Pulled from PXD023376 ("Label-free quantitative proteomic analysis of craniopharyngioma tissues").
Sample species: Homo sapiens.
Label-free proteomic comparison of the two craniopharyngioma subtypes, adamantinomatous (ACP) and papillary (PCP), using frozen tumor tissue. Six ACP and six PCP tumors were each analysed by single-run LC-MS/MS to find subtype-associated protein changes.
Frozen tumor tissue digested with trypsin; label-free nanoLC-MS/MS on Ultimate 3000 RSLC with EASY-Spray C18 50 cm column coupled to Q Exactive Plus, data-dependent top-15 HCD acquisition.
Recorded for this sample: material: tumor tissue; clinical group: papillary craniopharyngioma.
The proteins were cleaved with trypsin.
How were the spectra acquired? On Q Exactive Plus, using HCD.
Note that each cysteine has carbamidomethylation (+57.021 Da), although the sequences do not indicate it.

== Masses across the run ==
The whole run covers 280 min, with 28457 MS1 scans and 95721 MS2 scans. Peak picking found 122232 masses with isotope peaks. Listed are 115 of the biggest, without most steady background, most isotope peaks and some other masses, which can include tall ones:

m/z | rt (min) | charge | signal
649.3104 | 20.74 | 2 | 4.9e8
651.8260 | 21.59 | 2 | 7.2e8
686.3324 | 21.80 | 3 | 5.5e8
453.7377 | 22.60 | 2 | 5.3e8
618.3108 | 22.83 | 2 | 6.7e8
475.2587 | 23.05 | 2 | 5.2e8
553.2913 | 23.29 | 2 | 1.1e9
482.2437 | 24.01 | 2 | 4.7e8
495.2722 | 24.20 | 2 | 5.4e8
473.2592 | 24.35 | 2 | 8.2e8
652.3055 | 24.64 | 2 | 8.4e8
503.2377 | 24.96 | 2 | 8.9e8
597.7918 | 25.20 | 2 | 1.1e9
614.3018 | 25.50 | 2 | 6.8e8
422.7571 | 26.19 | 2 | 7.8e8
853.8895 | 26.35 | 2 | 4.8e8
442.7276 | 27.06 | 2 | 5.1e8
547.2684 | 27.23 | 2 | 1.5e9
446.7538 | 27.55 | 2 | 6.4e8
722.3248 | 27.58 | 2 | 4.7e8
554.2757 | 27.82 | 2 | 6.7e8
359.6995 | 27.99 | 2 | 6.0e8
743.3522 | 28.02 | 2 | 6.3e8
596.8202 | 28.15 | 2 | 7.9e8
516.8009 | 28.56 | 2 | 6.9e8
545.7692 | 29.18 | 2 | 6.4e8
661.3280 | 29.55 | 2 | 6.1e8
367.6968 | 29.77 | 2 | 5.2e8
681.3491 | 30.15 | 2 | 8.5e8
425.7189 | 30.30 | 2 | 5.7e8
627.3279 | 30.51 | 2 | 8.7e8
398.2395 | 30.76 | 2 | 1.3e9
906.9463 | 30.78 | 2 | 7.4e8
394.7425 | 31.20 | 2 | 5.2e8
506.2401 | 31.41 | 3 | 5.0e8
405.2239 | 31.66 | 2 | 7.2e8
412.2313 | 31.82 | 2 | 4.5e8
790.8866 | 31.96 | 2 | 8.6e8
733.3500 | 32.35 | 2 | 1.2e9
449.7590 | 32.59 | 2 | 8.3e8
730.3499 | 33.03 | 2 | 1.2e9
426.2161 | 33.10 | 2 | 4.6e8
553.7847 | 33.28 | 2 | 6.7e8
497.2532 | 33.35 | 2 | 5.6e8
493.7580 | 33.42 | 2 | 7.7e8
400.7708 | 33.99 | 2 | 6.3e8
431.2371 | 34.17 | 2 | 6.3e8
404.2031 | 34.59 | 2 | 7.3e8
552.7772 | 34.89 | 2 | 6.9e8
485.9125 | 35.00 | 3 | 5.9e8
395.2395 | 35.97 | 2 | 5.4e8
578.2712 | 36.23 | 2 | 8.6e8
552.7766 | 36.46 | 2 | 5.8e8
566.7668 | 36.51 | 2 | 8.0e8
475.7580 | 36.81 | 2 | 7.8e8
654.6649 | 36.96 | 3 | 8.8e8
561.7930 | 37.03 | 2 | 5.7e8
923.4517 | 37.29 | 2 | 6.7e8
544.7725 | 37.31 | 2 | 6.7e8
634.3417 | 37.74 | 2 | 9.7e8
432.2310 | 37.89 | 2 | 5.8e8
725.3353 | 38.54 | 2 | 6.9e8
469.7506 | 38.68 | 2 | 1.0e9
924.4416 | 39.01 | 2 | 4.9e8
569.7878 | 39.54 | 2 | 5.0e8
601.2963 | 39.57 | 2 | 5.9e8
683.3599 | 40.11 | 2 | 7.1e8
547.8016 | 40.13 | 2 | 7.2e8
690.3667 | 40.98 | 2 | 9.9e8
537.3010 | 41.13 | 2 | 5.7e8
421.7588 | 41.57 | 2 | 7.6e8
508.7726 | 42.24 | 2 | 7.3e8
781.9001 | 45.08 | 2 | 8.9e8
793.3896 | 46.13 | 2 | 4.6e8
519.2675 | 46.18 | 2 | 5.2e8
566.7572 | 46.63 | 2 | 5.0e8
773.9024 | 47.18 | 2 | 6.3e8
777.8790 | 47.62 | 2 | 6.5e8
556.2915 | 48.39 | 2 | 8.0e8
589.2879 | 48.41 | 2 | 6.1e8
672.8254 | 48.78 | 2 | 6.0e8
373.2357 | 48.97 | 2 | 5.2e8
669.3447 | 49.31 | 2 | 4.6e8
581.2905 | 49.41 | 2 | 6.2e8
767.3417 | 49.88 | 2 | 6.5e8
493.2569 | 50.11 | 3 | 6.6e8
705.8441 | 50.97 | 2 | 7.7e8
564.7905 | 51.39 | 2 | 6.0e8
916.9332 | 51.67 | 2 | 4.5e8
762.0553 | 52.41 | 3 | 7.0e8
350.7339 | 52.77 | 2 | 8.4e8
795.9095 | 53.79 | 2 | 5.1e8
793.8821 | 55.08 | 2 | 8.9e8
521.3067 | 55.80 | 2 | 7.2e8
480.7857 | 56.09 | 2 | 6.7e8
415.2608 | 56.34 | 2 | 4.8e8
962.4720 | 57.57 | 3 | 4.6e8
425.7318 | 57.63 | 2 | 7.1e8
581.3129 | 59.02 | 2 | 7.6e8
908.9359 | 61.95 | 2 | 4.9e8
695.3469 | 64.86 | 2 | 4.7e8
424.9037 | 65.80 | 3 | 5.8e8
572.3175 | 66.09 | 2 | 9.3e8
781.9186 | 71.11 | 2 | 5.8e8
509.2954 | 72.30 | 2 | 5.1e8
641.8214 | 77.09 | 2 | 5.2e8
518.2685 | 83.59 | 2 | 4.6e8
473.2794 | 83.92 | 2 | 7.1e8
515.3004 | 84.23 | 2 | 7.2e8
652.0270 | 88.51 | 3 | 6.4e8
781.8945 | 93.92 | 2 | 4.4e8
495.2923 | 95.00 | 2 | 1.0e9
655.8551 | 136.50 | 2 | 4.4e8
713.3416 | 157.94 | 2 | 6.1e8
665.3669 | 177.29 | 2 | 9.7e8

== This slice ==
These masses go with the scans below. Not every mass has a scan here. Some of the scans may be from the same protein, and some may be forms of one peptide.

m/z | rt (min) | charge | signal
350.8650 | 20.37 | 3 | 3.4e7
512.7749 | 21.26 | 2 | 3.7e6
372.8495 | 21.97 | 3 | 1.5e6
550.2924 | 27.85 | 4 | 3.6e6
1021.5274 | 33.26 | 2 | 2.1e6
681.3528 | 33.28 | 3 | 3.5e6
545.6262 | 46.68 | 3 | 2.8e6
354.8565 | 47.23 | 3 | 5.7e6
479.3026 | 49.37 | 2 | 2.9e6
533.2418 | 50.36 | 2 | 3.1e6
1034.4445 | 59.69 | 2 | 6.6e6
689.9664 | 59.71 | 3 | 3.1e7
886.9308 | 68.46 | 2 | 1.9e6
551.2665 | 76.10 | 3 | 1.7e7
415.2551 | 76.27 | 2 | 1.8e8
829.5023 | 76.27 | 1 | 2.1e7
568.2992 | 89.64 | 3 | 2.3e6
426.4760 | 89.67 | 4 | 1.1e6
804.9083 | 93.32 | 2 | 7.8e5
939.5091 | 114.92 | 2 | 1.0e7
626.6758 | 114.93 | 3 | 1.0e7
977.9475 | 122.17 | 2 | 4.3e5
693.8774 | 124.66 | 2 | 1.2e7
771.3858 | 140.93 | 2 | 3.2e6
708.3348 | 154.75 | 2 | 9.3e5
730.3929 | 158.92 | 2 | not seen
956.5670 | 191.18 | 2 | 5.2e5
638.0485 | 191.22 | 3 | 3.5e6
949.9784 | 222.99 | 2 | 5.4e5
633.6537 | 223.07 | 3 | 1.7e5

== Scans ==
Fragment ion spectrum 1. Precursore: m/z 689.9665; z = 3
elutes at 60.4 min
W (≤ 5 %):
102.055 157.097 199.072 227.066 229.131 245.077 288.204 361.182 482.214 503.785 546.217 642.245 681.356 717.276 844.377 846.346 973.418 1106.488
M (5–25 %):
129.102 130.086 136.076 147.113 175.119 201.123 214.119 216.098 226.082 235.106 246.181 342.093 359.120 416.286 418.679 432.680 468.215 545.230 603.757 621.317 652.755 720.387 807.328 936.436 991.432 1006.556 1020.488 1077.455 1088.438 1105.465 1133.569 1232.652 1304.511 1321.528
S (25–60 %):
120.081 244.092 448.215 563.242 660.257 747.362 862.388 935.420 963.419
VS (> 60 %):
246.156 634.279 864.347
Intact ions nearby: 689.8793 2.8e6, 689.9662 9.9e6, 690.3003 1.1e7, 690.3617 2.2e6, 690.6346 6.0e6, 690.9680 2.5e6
Peak labels: 102.055: Imm-E; 120.081: Imm-F; 129.102: internal GV-CO; 157.097: internal GV; 175.119: y1; 214.119: internal VN; 216.098: y4-NH3(2+); 226.082: internal NE-H2O; 227.066: internal ED-H2O; 229.131: y2-NH3; 244.092: internal NE; 245.077: internal ED; 246.156: y2; 359.120: internal NED; 361.182: y3; 432.680: b8(2+); 448.215: y4; 482.214: b9(2+); 545.230: b5; 546.217: y5-NH3; 563.242: y5; 603.757: b11(2+); 634.279: y6; 642.245: b6-H2O; 652.755: b12-NH3(2+); 660.257: b6; 747.362: y7; 807.328: b7; 844.377: y8-H2O; 862.388: y8; 864.347: b8; 935.420: a9; 963.419: b9; 973.418: y9-H2O; 991.432: y9; 1077.455: b10; 1088.438: y10-NH3; 1105.465: y10; 1304.511: b12-NH3; 1321.528: b12
Suggested sequence: GDRSEDFGVNEDLADSDAR (confidence 0.99)
Protein: Annexin A1 (ANXA1, P04083)

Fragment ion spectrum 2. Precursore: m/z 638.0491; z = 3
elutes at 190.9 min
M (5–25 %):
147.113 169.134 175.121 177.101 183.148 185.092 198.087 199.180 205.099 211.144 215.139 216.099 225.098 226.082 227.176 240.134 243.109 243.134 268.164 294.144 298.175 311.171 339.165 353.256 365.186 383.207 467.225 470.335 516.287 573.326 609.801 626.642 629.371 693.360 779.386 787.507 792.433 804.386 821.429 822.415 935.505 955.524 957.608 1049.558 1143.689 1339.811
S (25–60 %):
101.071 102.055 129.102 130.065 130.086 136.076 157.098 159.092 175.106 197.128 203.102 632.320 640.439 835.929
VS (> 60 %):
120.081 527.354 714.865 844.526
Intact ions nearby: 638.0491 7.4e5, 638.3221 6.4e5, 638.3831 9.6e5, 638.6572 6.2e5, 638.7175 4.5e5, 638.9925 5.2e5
Peak labels: 102.055: Imm-E; 120.081: Imm-F; 129.102: y1-H2O; 130.086: y1-NH3; 147.113: y1; 159.092: Imm-W; 175.106: a2; 185.092: b2-H2O; 203.102: b2; 268.164: internal LGP; 298.175: b3-H2O; 383.207: internal PVW; 470.335: y4; 527.354: y5; 573.326: b5; 640.439: y6; 787.507: y7; 844.526: y8; 955.524: b8; 957.608: y9; 1143.689: y10; 1339.811: y12
Suggested sequence: TTIEKPVWLGFLGPIIK (confidence 0.99)
Protein: Ceruloplasmin (CP, P00450)

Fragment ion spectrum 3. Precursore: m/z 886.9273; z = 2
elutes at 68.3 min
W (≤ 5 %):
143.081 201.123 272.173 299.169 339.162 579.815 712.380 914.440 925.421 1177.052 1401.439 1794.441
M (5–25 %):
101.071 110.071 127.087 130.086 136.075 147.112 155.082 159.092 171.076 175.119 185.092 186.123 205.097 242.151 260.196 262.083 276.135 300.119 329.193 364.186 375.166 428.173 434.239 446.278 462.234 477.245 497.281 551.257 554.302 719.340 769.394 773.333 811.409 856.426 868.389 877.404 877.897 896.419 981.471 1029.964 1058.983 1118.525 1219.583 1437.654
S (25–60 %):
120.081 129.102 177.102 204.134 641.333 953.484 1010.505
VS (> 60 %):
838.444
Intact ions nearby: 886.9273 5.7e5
Peak labels: none made
Suggested sequence: none found

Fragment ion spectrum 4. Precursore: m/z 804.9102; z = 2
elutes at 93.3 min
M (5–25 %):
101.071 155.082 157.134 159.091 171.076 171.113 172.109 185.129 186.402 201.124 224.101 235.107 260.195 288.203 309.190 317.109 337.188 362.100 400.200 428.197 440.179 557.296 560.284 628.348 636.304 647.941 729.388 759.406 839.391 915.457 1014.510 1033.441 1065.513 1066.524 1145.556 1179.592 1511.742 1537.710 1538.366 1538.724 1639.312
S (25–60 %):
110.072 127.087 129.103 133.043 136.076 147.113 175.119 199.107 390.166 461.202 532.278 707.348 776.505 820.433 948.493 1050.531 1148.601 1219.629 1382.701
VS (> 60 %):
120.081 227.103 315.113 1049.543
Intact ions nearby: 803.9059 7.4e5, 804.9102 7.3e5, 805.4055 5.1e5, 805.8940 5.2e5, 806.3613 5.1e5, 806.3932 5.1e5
Peak labels: 101.071: Imm-Q; 136.076: Imm-Y; 157.134: internal LA-CO; 171.113: internal AV; 175.119: y1; 185.129: internal LA; 199.107: a2; 201.124: internal VT; 227.103: b2; 235.107: internal YA; 390.166: b3; 461.202: b4; 636.304: y5; 707.348: y6; 820.433: y7; 948.493: y8; 1049.543: y9; 1148.601: y10; 1219.629: y11; 1382.701: y12; 1511.742: y13
Suggested sequence: PEYAVTQLAQTTMR (confidence 0.99)
Protein: Stomatin-like protein 2, mitochondrial (STOML2, Q9UJZ1)

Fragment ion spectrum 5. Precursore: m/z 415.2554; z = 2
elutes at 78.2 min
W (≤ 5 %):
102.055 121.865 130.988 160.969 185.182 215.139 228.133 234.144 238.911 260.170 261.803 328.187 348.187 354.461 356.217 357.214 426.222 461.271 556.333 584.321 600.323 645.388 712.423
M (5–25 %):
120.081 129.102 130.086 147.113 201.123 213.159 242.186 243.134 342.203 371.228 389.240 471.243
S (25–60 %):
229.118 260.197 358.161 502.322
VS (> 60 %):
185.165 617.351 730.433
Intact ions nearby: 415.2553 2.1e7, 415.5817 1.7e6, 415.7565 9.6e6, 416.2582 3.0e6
Peak labels: 102.055: Imm-E; 129.102: y1-H2O; 130.086: y1-NH3; 147.113: y1; 185.165: a2; 201.123: internal LD-CO; 213.159: b2; 215.139: internal LE-CO; 229.118: internal LD; 242.186: y2-H2O; 243.134: internal LE; 260.197: y2; 328.187: b3; 342.203: internal LDL; 356.217: internal LEL; 358.161: internal DLE; 371.228: y3-H2O; 389.240: y3; 471.243: internal LDLE; 502.322: y4; 600.323: y5-NH3; 617.351: y5; 712.423: y6-H2O; 730.433: y6
Suggested sequence: VLDLELK (confidence 0.99)
Protein: Annexin A1 (ANXA1, P04083)

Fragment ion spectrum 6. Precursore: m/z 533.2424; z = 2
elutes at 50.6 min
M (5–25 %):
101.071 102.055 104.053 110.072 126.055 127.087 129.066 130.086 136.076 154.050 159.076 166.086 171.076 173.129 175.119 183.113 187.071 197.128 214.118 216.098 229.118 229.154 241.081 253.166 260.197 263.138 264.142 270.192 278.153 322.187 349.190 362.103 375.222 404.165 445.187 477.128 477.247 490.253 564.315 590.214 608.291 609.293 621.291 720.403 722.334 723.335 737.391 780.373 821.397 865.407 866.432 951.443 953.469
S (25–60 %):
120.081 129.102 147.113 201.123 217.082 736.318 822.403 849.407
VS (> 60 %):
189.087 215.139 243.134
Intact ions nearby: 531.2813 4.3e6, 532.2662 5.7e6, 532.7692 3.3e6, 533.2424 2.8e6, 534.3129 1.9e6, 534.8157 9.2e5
Peak labels: 102.055: Imm-E; 104.053: Imm-M; 129.102: y1-H2O; 130.086: y1-NH3; 147.113: y1; 201.123: a2; 229.118: b2; 278.153: y2; 621.291: y5; 736.318: y6
Suggested sequence: DITDVDEMK (confidence 0.90)
Protein: RAD50-interacting protein 1 (RINT1, Q6NUQ1)

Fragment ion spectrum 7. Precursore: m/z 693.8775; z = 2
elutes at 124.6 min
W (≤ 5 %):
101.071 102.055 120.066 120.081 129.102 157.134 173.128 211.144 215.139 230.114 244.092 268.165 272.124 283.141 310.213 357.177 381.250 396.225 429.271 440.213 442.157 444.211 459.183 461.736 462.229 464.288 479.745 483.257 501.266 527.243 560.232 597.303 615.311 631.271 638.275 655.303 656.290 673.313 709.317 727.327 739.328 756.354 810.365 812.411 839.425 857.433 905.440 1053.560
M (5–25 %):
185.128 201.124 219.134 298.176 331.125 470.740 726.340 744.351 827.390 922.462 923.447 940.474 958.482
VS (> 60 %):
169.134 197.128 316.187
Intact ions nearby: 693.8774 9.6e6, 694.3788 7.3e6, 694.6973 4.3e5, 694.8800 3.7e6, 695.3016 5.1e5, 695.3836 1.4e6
Peak labels: 101.071: Imm-Q; 102.055: y1-H2O; 120.066: y1; 157.134: a2; 185.128: b2; 201.124: y2-H2O; 219.134: y2; 268.165: b3-H2O; 298.176: y3-H2O; 310.213: internal IPV; 316.187: y3; 331.125: internal SNE; 357.177: internal NEI; 396.225: b4-H2O; 429.271: y4; 444.211: internal SNEI; 459.183: internal QSNE; 483.257: b5-H2O; 501.266: b5; 597.303: b6-H2O; 615.311: b6; 726.340: b7-H2O; 727.327: b7-NH3; 744.351: b7; 839.425: b8-H2O; 857.433: b8; 940.474: b9-H2O; 958.482: b9; 1053.560: b10-H2O
Suggested sequence: LATQSNEITIPVT (confidence 0.99)
Protein: Heat shock protein beta-1 (HSPB1, P04792)

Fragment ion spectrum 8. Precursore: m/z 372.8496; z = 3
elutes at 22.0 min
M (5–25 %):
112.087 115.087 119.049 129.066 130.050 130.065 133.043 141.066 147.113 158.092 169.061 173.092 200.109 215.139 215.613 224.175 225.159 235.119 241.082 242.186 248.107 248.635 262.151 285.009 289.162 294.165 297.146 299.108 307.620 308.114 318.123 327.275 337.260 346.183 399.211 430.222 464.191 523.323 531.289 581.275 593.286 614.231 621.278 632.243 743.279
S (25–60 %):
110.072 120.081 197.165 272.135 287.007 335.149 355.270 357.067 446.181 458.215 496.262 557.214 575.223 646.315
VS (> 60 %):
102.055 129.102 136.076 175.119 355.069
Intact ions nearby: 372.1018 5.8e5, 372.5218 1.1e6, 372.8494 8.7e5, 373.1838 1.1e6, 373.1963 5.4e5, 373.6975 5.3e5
Peak labels: 110.072: Imm-H; 112.087: Imm-R-NH3; 136.076: Imm-Y; 158.092: y1-NH3; 175.119: y1; 200.109: y3(2+); 248.635: y4(2+); 262.151: y2; 272.135: b2; 399.211: y3; 430.222: a3; 458.215: b3; 496.262: y4; 593.286: a4; 621.278: b4
Suggested sequence: RDWYPHSR (confidence 0.99)
Protein: Heat shock protein beta-1 (HSPB1, P04792)

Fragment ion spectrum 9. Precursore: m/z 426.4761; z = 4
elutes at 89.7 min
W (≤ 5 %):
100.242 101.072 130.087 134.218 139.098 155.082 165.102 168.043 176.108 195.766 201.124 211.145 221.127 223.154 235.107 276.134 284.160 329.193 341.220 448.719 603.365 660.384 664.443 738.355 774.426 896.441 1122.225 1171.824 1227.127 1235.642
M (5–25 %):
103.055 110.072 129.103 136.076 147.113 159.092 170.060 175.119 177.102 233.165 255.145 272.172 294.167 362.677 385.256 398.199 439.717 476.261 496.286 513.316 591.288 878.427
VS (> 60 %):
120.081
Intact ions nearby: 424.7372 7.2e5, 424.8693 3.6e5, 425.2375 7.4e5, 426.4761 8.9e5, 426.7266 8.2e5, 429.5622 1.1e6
Peak labels: 101.072: Imm-Q; 110.072: Imm-H; 120.081: Imm-F; 155.082: internal PG; 175.119: y1; 211.145: internal LP; 255.145: y2-NH3; 272.172: y2; 276.134: internal FQ; 294.167: b2; 362.677: b6(2+); 385.256: y3; 398.199: b7(2+); 439.717: b8-H2O(2+); 448.719: b8(2+); 496.286: y4-NH3; 513.316: y4; 660.384: y5; 878.427: b8-H2O; 896.441: b8
Suggested sequence: RHPGFEATFFQLPR (confidence 0.99)
Protein: Suppressor of tumorigenicity 14 protein (ST14, Q9Y5Y6)

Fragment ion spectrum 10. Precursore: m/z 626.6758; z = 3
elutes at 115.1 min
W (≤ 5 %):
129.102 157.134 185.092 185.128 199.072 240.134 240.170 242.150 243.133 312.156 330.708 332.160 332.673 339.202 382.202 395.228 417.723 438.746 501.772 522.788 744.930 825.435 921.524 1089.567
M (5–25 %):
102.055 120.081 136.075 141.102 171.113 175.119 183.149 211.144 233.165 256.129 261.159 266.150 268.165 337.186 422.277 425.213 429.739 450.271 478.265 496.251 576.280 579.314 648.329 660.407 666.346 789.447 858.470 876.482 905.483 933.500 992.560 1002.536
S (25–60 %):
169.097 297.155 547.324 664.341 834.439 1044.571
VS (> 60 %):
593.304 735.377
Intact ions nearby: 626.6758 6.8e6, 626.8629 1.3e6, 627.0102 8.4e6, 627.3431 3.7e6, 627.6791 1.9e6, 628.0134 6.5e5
Peak labels: 102.055: Imm-E; 136.075: Imm-Y; 141.102: internal PA-CO; 157.134: internal AI-CO; 169.097: internal PA; 171.113: internal AV; 175.119: y1; 183.149: a2; 185.092: internal SP; 185.128: internal AI; 211.144: b2; 240.134: internal PAA; 242.150: internal AVA; 243.133: internal IE; 256.129: internal SPA; 266.150: internal PPA; 268.165: internal PAV; 297.155: y5(2+); 332.160: internal PAY; 332.673: y6(2+); 337.186: internal PPAA; 339.202: internal PAVA; 417.723: y8(2+); 425.213: y3; 450.271: internal PPAAI; 496.251: y4; 501.772: y10(2+); 547.324: b6; 576.280: y5-NH3; 579.314: internal PPAAIE; 593.304: y5; 660.407: b7; 664.341: y6; 666.346: y13(2+); 735.377: y7; 789.447: b8; 825.435: y17-H2O(2+); 834.439: y8; 858.470: b9-H2O; 876.482: b9; 905.483: y9; 1002.536: y10; 1044.571: b11; 1089.567: y11
Suggested sequence: PLPPAAIESPAVAAPAYSR (confidence 0.99)
Protein: Heat shock protein beta-1 (HSPB1, P04792)

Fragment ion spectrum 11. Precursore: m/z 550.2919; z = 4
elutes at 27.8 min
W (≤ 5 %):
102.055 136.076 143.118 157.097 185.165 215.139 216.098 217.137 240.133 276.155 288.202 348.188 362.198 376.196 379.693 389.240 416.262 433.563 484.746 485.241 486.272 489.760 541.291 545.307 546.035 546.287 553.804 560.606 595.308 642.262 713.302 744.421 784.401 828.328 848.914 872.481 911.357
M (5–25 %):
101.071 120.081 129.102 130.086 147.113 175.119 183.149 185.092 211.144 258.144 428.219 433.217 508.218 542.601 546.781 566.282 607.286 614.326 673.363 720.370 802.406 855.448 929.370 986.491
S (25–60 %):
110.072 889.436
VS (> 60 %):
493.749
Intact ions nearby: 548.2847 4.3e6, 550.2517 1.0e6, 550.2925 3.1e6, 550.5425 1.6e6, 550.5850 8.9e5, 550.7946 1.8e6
Peak labels: 101.071: Imm-Q; 102.055: Imm-E; 110.072: Imm-H; 129.102: y1-H2O; 130.086: y1-NH3; 147.113: y1; 258.144: y2-H2O; 276.155: y2; 376.196: b6(2+); 389.240: y3; 433.217: b7(2+); 486.272: b4; 489.760: b8(2+); 542.601: b14(3+); 546.035: prec-NH3(4+); 546.287: prec-NH3(4+) isotope; 546.781: b9(2+); 553.804: y10(2+); 566.282: b15(3+); 595.308: b10(2+); 614.326: b5; 744.421: y7; 784.401: y14-NH3(2+); 848.914: b15(2+); 872.481: y8
Suggested sequence: REISQHNINPHQGNAILEK (confidence 0.99)
Protein: Sodium/hydrogen exchanger 9 (SLC9A9, Q8IVB4)

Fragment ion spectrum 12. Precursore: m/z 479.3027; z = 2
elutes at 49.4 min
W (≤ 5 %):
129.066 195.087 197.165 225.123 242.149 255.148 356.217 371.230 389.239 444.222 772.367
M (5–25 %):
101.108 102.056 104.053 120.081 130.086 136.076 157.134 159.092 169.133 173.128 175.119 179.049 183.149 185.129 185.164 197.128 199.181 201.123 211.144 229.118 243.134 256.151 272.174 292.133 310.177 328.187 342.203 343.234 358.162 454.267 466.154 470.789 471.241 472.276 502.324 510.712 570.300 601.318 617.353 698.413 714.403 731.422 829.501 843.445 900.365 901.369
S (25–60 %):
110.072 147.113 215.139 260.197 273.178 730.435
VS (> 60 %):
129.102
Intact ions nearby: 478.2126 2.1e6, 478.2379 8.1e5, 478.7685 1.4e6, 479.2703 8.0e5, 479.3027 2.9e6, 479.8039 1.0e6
Against scan 5, this peptide measures about 128.09 Da heavier. Recurring here: scan 5's y1, y2, y3, y4, y5 and y6.
Peak labels: 101.108: a1; 102.056: Imm-E; 129.102: y1-H2O; 130.086: y1-NH3; 147.113: y1; 211.144: b2-NH3; 260.197: y2; 328.187: internal VLD; 342.203: internal LDL; 356.217: internal LEL; 358.162: internal DLE; 371.230: y3-H2O; 389.239: y3; 470.789: prec-NH3(2+); 471.241: internal LDLE; 502.324: y4; 617.353: y5; 698.413: b6; 730.435: y6; 829.501: y7
Suggested sequence: KVLDLELK (confidence 0.99)
Protein: Annexin A1 (ANXA1, P04083)

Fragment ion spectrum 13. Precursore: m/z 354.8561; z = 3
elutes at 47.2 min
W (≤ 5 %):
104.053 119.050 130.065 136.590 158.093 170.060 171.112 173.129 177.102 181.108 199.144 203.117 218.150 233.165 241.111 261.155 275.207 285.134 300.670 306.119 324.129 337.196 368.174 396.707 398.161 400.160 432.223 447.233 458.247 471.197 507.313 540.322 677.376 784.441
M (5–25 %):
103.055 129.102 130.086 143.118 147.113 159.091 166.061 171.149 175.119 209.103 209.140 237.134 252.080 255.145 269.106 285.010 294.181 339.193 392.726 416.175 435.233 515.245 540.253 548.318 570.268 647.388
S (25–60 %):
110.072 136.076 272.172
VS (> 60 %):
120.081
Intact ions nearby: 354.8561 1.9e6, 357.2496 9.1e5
Peak labels: 104.053: Imm-M; 110.072: Imm-H; 120.081: Imm-F; 136.076: Imm-Y; 136.590: y2(2+); 158.093: y1-NH3; 175.119: y1; 209.140: internal HV-CO; 237.134: internal HV; 241.111: internal MH-CO; 255.145: y2-NH3; 269.106: internal MH; 272.172: y2; 368.174: internal MHV; 392.726: y6(2+); 398.161: b3-H2O; 416.175: b3; 435.233: y3; 458.247: y7(2+); 515.245: b4; 548.318: y4; 647.388: y5; 784.441: y6
Suggested sequence: FMHVLYPR (confidence 0.99)
Protein: Protein YIPF6 (YIPF6, Q96EC8)

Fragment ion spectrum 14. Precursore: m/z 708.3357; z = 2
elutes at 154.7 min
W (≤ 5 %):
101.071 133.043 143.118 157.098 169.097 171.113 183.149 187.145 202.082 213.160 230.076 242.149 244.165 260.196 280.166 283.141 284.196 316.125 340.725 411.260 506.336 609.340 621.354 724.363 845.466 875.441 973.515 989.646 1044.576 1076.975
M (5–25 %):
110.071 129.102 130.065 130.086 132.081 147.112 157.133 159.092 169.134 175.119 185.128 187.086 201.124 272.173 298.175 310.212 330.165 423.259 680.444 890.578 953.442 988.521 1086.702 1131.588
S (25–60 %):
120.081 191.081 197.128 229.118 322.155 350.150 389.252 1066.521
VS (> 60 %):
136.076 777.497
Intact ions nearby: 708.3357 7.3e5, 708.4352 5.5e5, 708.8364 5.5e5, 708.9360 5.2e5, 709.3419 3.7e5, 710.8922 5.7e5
Peak labels: 129.102: y1-H2O; 130.086: y1-NH3; 136.076: Imm-Y; 147.112: y1; 159.092: Imm-W; 260.196: y2; 322.155: a2; 350.150: b2; 423.259: y3; 609.340: y4; 724.363: y5; 953.442: y7; 1066.521: y8
Suggested sequence: YWLNDDWYLK (confidence 0.99)
Protein: Polyunsaturated fatty acid 5-lipoxygenase (ALOX5, P09917)

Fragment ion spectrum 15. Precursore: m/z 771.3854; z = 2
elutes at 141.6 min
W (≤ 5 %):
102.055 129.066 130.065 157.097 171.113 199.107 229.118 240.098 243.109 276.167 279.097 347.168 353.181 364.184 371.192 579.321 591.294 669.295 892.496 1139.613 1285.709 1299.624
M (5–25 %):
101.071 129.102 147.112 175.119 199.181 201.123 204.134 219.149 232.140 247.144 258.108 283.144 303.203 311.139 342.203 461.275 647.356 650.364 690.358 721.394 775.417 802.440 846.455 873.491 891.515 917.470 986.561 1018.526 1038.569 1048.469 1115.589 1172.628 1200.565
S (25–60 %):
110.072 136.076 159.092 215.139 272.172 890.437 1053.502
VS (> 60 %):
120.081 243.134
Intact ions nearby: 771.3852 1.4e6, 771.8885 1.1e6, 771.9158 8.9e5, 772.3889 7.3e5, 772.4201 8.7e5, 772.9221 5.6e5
Peak labels: 101.071: internal GA-CO; 102.055: Imm-E; 120.081: Imm-F; 129.066: internal GA; 129.102: y1-H2O; 136.076: Imm-Y; 147.112: y1; 157.097: internal VG; 159.092: Imm-W; 201.123: internal TV; 204.134: y2; 215.139: a2; 219.149: internal VF-CO; 229.118: internal EV; 243.134: b2; 247.144: internal VF; 279.097: internal YN(deam); 283.144: internal FY-CO; 303.203: y3; 311.139: internal FY; 342.203: b3; 461.275: y5; 647.356: y6; 775.417: y8; 890.437: y9; 1053.502: y10; 1200.565: y11; 1299.624: y12
Suggested sequence: LEVFYN(deam)GAWGTVGK (confidence 0.99)
Protein: Scavenger receptor cysteine-rich type 1 protein M130 (CD163, Q86VB7)

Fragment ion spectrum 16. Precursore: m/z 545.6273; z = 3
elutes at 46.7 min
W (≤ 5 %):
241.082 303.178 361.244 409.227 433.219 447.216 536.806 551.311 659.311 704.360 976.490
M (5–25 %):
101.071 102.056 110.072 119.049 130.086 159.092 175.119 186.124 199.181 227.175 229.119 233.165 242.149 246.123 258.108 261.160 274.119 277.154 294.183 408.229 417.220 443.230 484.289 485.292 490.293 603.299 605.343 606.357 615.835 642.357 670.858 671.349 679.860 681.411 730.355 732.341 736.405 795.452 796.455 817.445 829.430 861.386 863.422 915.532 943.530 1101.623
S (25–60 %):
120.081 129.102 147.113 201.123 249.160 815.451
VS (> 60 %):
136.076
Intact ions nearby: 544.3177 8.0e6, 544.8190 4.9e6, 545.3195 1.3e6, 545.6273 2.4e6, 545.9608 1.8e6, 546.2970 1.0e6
Peak labels: 101.071: Imm-Q; 102.056: Imm-E; 129.102: y1-H2O; 130.086: y1-NH3; 136.076: Imm-Y; 147.113: y1; 249.160: a2; 277.154: b2; 361.244: y3; 408.229: y7(2+); 490.293: y4; 551.311: y10(2+); 615.835: y11(2+); 670.858: y12-H2O(2+); 671.349: y12-NH3(2+); 679.860: y12(2+); 736.405: y13(2+); 815.451: y7; 1101.623: y10
Suggested sequence: YLQETGKPLDETLK (confidence 0.99)
Protein: Annexin A1 (ANXA1, P04083)

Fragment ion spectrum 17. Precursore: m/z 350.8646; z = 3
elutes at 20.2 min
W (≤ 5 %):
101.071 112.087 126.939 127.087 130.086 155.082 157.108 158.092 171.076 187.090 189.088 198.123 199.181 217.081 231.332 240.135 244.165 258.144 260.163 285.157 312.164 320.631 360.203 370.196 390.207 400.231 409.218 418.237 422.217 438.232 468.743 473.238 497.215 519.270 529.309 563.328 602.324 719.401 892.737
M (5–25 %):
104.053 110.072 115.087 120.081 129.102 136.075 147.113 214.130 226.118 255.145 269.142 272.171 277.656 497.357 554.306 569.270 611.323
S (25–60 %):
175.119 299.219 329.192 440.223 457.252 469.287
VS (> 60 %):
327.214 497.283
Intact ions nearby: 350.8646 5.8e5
Peak labels: 110.072: Imm-H; 112.087: Imm-R-NH3; 157.108: y1-H2O; 158.092: y1-NH3; 175.119: y1; 269.142: y4-NH3(2+); 277.656: y4(2+); 469.287: a4; 497.283: b4; 554.306: y4
Suggested sequence: RDPKHEIR (confidence 0.50)
Protein: Sulfotransferase 1C2 (SULT1C2, O00338), if the peptide is right

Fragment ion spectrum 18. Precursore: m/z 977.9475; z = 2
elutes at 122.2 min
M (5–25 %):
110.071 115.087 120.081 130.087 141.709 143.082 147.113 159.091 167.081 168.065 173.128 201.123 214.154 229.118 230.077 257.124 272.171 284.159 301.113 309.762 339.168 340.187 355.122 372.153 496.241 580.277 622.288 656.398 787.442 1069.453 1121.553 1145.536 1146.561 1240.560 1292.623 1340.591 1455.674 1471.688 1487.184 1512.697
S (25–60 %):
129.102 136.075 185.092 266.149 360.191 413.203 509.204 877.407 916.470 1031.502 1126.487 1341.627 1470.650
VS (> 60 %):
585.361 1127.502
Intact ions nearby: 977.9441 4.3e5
Peak labels: 115.087: a2; 120.081: Imm-F; 129.102: y1-H2O; 130.087: y1-NH3; 136.075: Imm-Y; 143.082: b2; 147.113: y1; 257.124: b3; 301.113: internal AND; 340.187: internal PIE; 355.122: b4-NH3; 372.153: b4; 585.361: y5; 656.398: y6; 787.442: y7; 916.470: y8; 1031.502: y9; 1145.536: y10; 1292.623: y11; 1455.674: y12; 1512.697: y13
Suggested sequence: AANDAGYFNDEMAPIEVK (confidence 0.99)
Protein: 3-ketoacyl-CoA thiolase, mitochondrial (ACAA2, P42765)

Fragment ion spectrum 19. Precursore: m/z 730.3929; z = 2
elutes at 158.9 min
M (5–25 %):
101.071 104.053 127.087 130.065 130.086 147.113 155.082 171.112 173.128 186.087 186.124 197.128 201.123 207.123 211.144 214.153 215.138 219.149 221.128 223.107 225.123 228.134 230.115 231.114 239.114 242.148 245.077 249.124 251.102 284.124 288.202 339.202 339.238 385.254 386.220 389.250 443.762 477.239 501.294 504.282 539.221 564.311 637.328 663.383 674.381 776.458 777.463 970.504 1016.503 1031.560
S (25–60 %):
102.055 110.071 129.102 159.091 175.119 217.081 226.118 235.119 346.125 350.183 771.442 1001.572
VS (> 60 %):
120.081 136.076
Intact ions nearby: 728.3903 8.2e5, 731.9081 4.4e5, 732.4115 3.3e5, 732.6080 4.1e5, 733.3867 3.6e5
Peak labels: 101.071: Imm-Q; 102.055: Imm-E; 110.071: Imm-H; 217.081: b2; 235.119: y2-H2O; 346.125: b3; 350.183: y3; 443.762: y8-H2O(2+); 501.294: y9(2+); 564.311: y5; 663.383: y6; 776.458: y7; 1001.572: y9
Suggested sequence: TDELPQLVTLPHP (confidence 0.99)
Protein: Fibronectin (FN1, P02751)

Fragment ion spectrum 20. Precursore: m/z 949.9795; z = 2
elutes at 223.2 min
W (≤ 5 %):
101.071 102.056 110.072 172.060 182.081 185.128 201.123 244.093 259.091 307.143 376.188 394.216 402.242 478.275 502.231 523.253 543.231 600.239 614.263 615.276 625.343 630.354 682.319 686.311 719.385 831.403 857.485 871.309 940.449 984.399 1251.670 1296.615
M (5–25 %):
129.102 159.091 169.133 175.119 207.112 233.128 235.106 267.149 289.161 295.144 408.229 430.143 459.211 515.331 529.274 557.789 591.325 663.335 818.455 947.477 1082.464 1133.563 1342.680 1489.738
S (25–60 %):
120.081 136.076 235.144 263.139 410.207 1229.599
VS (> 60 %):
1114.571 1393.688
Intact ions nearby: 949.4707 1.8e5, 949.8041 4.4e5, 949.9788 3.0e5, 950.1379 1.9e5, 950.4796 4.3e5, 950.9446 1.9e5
Peak labels: 120.081: Imm-F; 136.076: Imm-Y; 175.119: y1; 235.144: a2; 263.139: b2; 267.149: internal FF-CO; 289.161: y2; 295.144: internal FF; 376.188: internal FLD; 394.216: internal VFF; 402.242: y3; 408.229: internal FFL; 410.207: b3; 515.331: y4; 523.253: internal FFLD; 557.789: y9(2+); 630.354: y5; 663.335: y11-NH3(2+); 857.485: y7; 1114.571: y9; 1229.599: y10; 1342.680: y11; 1489.738: y12
Suggested sequence: YVFFLDPCNLDLINR (confidence 0.99)
Protein: Choline transporter-like protein 1 (SLC44A1, Q8WWI5)

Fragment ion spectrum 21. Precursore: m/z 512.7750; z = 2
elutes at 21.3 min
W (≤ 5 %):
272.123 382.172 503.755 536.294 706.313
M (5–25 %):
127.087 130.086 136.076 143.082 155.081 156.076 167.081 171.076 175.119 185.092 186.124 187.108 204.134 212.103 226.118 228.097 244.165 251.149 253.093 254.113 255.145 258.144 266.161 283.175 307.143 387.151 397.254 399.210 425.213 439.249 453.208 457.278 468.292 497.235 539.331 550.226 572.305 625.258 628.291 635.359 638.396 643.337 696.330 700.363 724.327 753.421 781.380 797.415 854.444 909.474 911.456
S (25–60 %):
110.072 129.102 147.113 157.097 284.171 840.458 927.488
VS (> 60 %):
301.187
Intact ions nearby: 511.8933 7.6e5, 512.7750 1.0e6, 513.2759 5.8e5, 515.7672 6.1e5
Peak labels: 110.072: Imm-H; 129.102: y1-H2O; 130.086: y1-NH3; 143.082: internal AA; 147.113: y1; 157.097: a2; 167.081: b2-H2O; 185.092: b2; 251.149: internal LH; 254.113: b3-H2O; 266.161: y2-H2O; 272.123: b3; 284.171: y2; 387.151: b4; 397.254: y3; 468.292: y4; 539.331: y5; 628.291: b7; 638.396: y6; 753.421: y7; 840.458: y8; 909.474: y9-H2O; 927.488: y9
Suggested sequence: PSSDVAALHK (confidence 0.99)
Protein: Annexin A1 (ANXA1, P04083)

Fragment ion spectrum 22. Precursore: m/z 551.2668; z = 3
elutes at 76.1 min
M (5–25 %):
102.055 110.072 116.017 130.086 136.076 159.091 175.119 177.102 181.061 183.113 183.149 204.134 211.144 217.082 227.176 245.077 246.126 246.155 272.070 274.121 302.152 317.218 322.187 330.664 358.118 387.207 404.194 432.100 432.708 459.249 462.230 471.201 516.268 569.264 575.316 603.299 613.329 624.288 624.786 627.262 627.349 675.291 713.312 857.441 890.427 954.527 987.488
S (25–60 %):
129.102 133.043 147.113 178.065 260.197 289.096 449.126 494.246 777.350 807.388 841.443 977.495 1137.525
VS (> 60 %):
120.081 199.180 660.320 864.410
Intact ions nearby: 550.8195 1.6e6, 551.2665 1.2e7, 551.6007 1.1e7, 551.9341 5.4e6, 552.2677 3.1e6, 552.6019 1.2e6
Peak labels: 110.072: Imm-H; 120.081: Imm-F; 133.043: Imm-C(cam); 175.119: y1; 199.180: a2; 227.176: b2; 246.126: internal LC-CO; 274.121: internal LC; 289.096: internal CQ; 302.152: y5(2+); 322.187: y2; 330.664: y6(2+); 387.207: b3; 404.194: y7(2+); 432.708: y8(2+); 449.126: internal CQC; 459.249: y3; 516.268: y4; 569.264: y10(2+); 603.299: y5; 624.288: y11-H2O(2+); 624.786: y11-NH3(2+); 660.320: y6; 675.291: b5; 713.312: y12(2+); 807.388: y7; 864.410: y8; 977.495: y9; 1137.525: y10
Suggested sequence: LLCQCLGFGSGHFR (confidence 0.99)
Protein: Fibronectin (FN1, P02751)

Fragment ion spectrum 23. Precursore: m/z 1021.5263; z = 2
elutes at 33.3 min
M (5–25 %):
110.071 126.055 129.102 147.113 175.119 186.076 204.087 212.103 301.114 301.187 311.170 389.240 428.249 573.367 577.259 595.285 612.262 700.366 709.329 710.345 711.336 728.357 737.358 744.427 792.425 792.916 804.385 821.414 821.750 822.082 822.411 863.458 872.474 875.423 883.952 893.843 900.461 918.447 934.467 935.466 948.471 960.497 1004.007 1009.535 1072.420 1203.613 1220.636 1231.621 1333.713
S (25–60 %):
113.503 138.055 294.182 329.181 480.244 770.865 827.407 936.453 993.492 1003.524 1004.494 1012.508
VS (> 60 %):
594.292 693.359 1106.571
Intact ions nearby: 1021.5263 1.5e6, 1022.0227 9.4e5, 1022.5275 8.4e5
Against scan 11, the neutral mass is about 156.10 Da lighter. Shared peaks include that scan's y1, y3, y7 and y8. Shifted by that mass, divided by the ion's charge: scan 11's b15(2+) to 770.865 (b14(2+) here).
Peak labels: 110.071: Imm-H; 129.102: y1-H2O; 147.113: y1; 311.170: internal ISQ-H2O; 329.181: internal ISQ; 389.240: y3; 573.367: y5; 595.285: b5; 709.329: b6; 744.427: y7; 770.865: b14(2+); 792.916: y14(2+); 822.411: b7; 827.407: b15(2+); 872.474: y8; 883.952: b16(2+); 900.461: y16(2+); 918.447: b8-H2O; 936.453: b8; 948.471: b17(2+); 1009.535: y9; 1203.613: y11-NH3; 1220.636: y11; 1333.713: y12
Suggested sequence: EISQHNINPHQGNAILEK (confidence 0.99)
Protein: Sodium/hydrogen exchanger 9 (SLC9A9, Q8IVB4)

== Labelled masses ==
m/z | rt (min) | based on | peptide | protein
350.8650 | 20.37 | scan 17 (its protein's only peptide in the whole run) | RDPKHEIR (only a guess) | SULT1C2, if the peptide is right (rests on one peptide)
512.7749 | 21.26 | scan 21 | PSSDVAALHK | ANXA1
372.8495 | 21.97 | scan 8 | RDWYPHSR | HSPB1
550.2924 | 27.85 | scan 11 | REISQHNINPHQGNAILEK | SLC9A9
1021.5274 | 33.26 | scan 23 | EISQHNINPHQGNAILEK | SLC9A9
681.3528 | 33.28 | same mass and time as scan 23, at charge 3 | EISQHNINPHQGNAILEK | SLC9A9
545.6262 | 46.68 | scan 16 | YLQETGKPLDETLK | ANXA1
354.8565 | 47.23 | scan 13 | FMHVLYPR | YIPF6
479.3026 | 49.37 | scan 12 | KVLDLELK | ANXA1
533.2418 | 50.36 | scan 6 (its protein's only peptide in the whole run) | DITDVDEMK | RINT1 (rests on one peptide)
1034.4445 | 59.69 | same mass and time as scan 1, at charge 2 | GDRSEDFGVNEDLADSDAR | ANXA1
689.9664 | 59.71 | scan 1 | GDRSEDFGVNEDLADSDAR | ANXA1
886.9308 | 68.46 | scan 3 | unassigned | -
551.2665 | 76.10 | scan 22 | LLCQCLGFGSGHFR | FN1
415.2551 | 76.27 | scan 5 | VLDLELK | ANXA1
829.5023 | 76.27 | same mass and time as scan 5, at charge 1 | VLDLELK | ANXA1
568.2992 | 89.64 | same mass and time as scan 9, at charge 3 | RHPGFEATFFQLPR | ST14
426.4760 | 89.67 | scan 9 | RHPGFEATFFQLPR | ST14
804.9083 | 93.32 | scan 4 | PEYAVTQLAQTTMR | STOML2
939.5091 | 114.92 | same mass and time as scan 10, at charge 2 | PLPPAAIESPAVAAPAYSR | HSPB1
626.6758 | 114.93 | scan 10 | PLPPAAIESPAVAAPAYSR | HSPB1
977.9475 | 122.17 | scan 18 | AANDAGYFNDEMAPIEVK | ACAA2
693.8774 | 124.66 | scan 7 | LATQSNEITIPVT | HSPB1
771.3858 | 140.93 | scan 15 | LEVFYN(deam)GAWGTVGK | CD163
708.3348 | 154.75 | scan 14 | YWLNDDWYLK | ALOX5
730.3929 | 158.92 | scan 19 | TDELPQLVTLPHP | FN1
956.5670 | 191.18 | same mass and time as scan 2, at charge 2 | TTIEKPVWLGFLGPIIK | CP
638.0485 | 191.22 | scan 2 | TTIEKPVWLGFLGPIIK | CP
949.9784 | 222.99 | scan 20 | YVFFLDPCNLDLINR | SLC44A1
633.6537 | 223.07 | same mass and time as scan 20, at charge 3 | YVFFLDPCNLDLINR | SLC44A1

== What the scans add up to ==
- Scans 1, 5, 12, 16 and 21: 5 peptides of Annexin A1 (ANXA1, P04083). These scans cover residues 44-53, 84-97, 186-204 and 250-257 of its 346 residues.
- Scans 7, 8 and 10: 3 peptides of Heat shock protein beta-1 (HSPB1, P04792). These scans cover residues 20-27, 57-75 and 172-184 of its 205 residues.
- Scans 11 and 23: 2 peptides of Sodium/hydrogen exchanger 9 (SLC9A9, Q8IVB4). These scans cover residues 108-126 of its 645 residues.
- Scans 19 and 22: 2 peptides of Fibronectin (FN1, P02751). These scans cover residues 2082-2094 and 2322-2335 of its 2477 residues.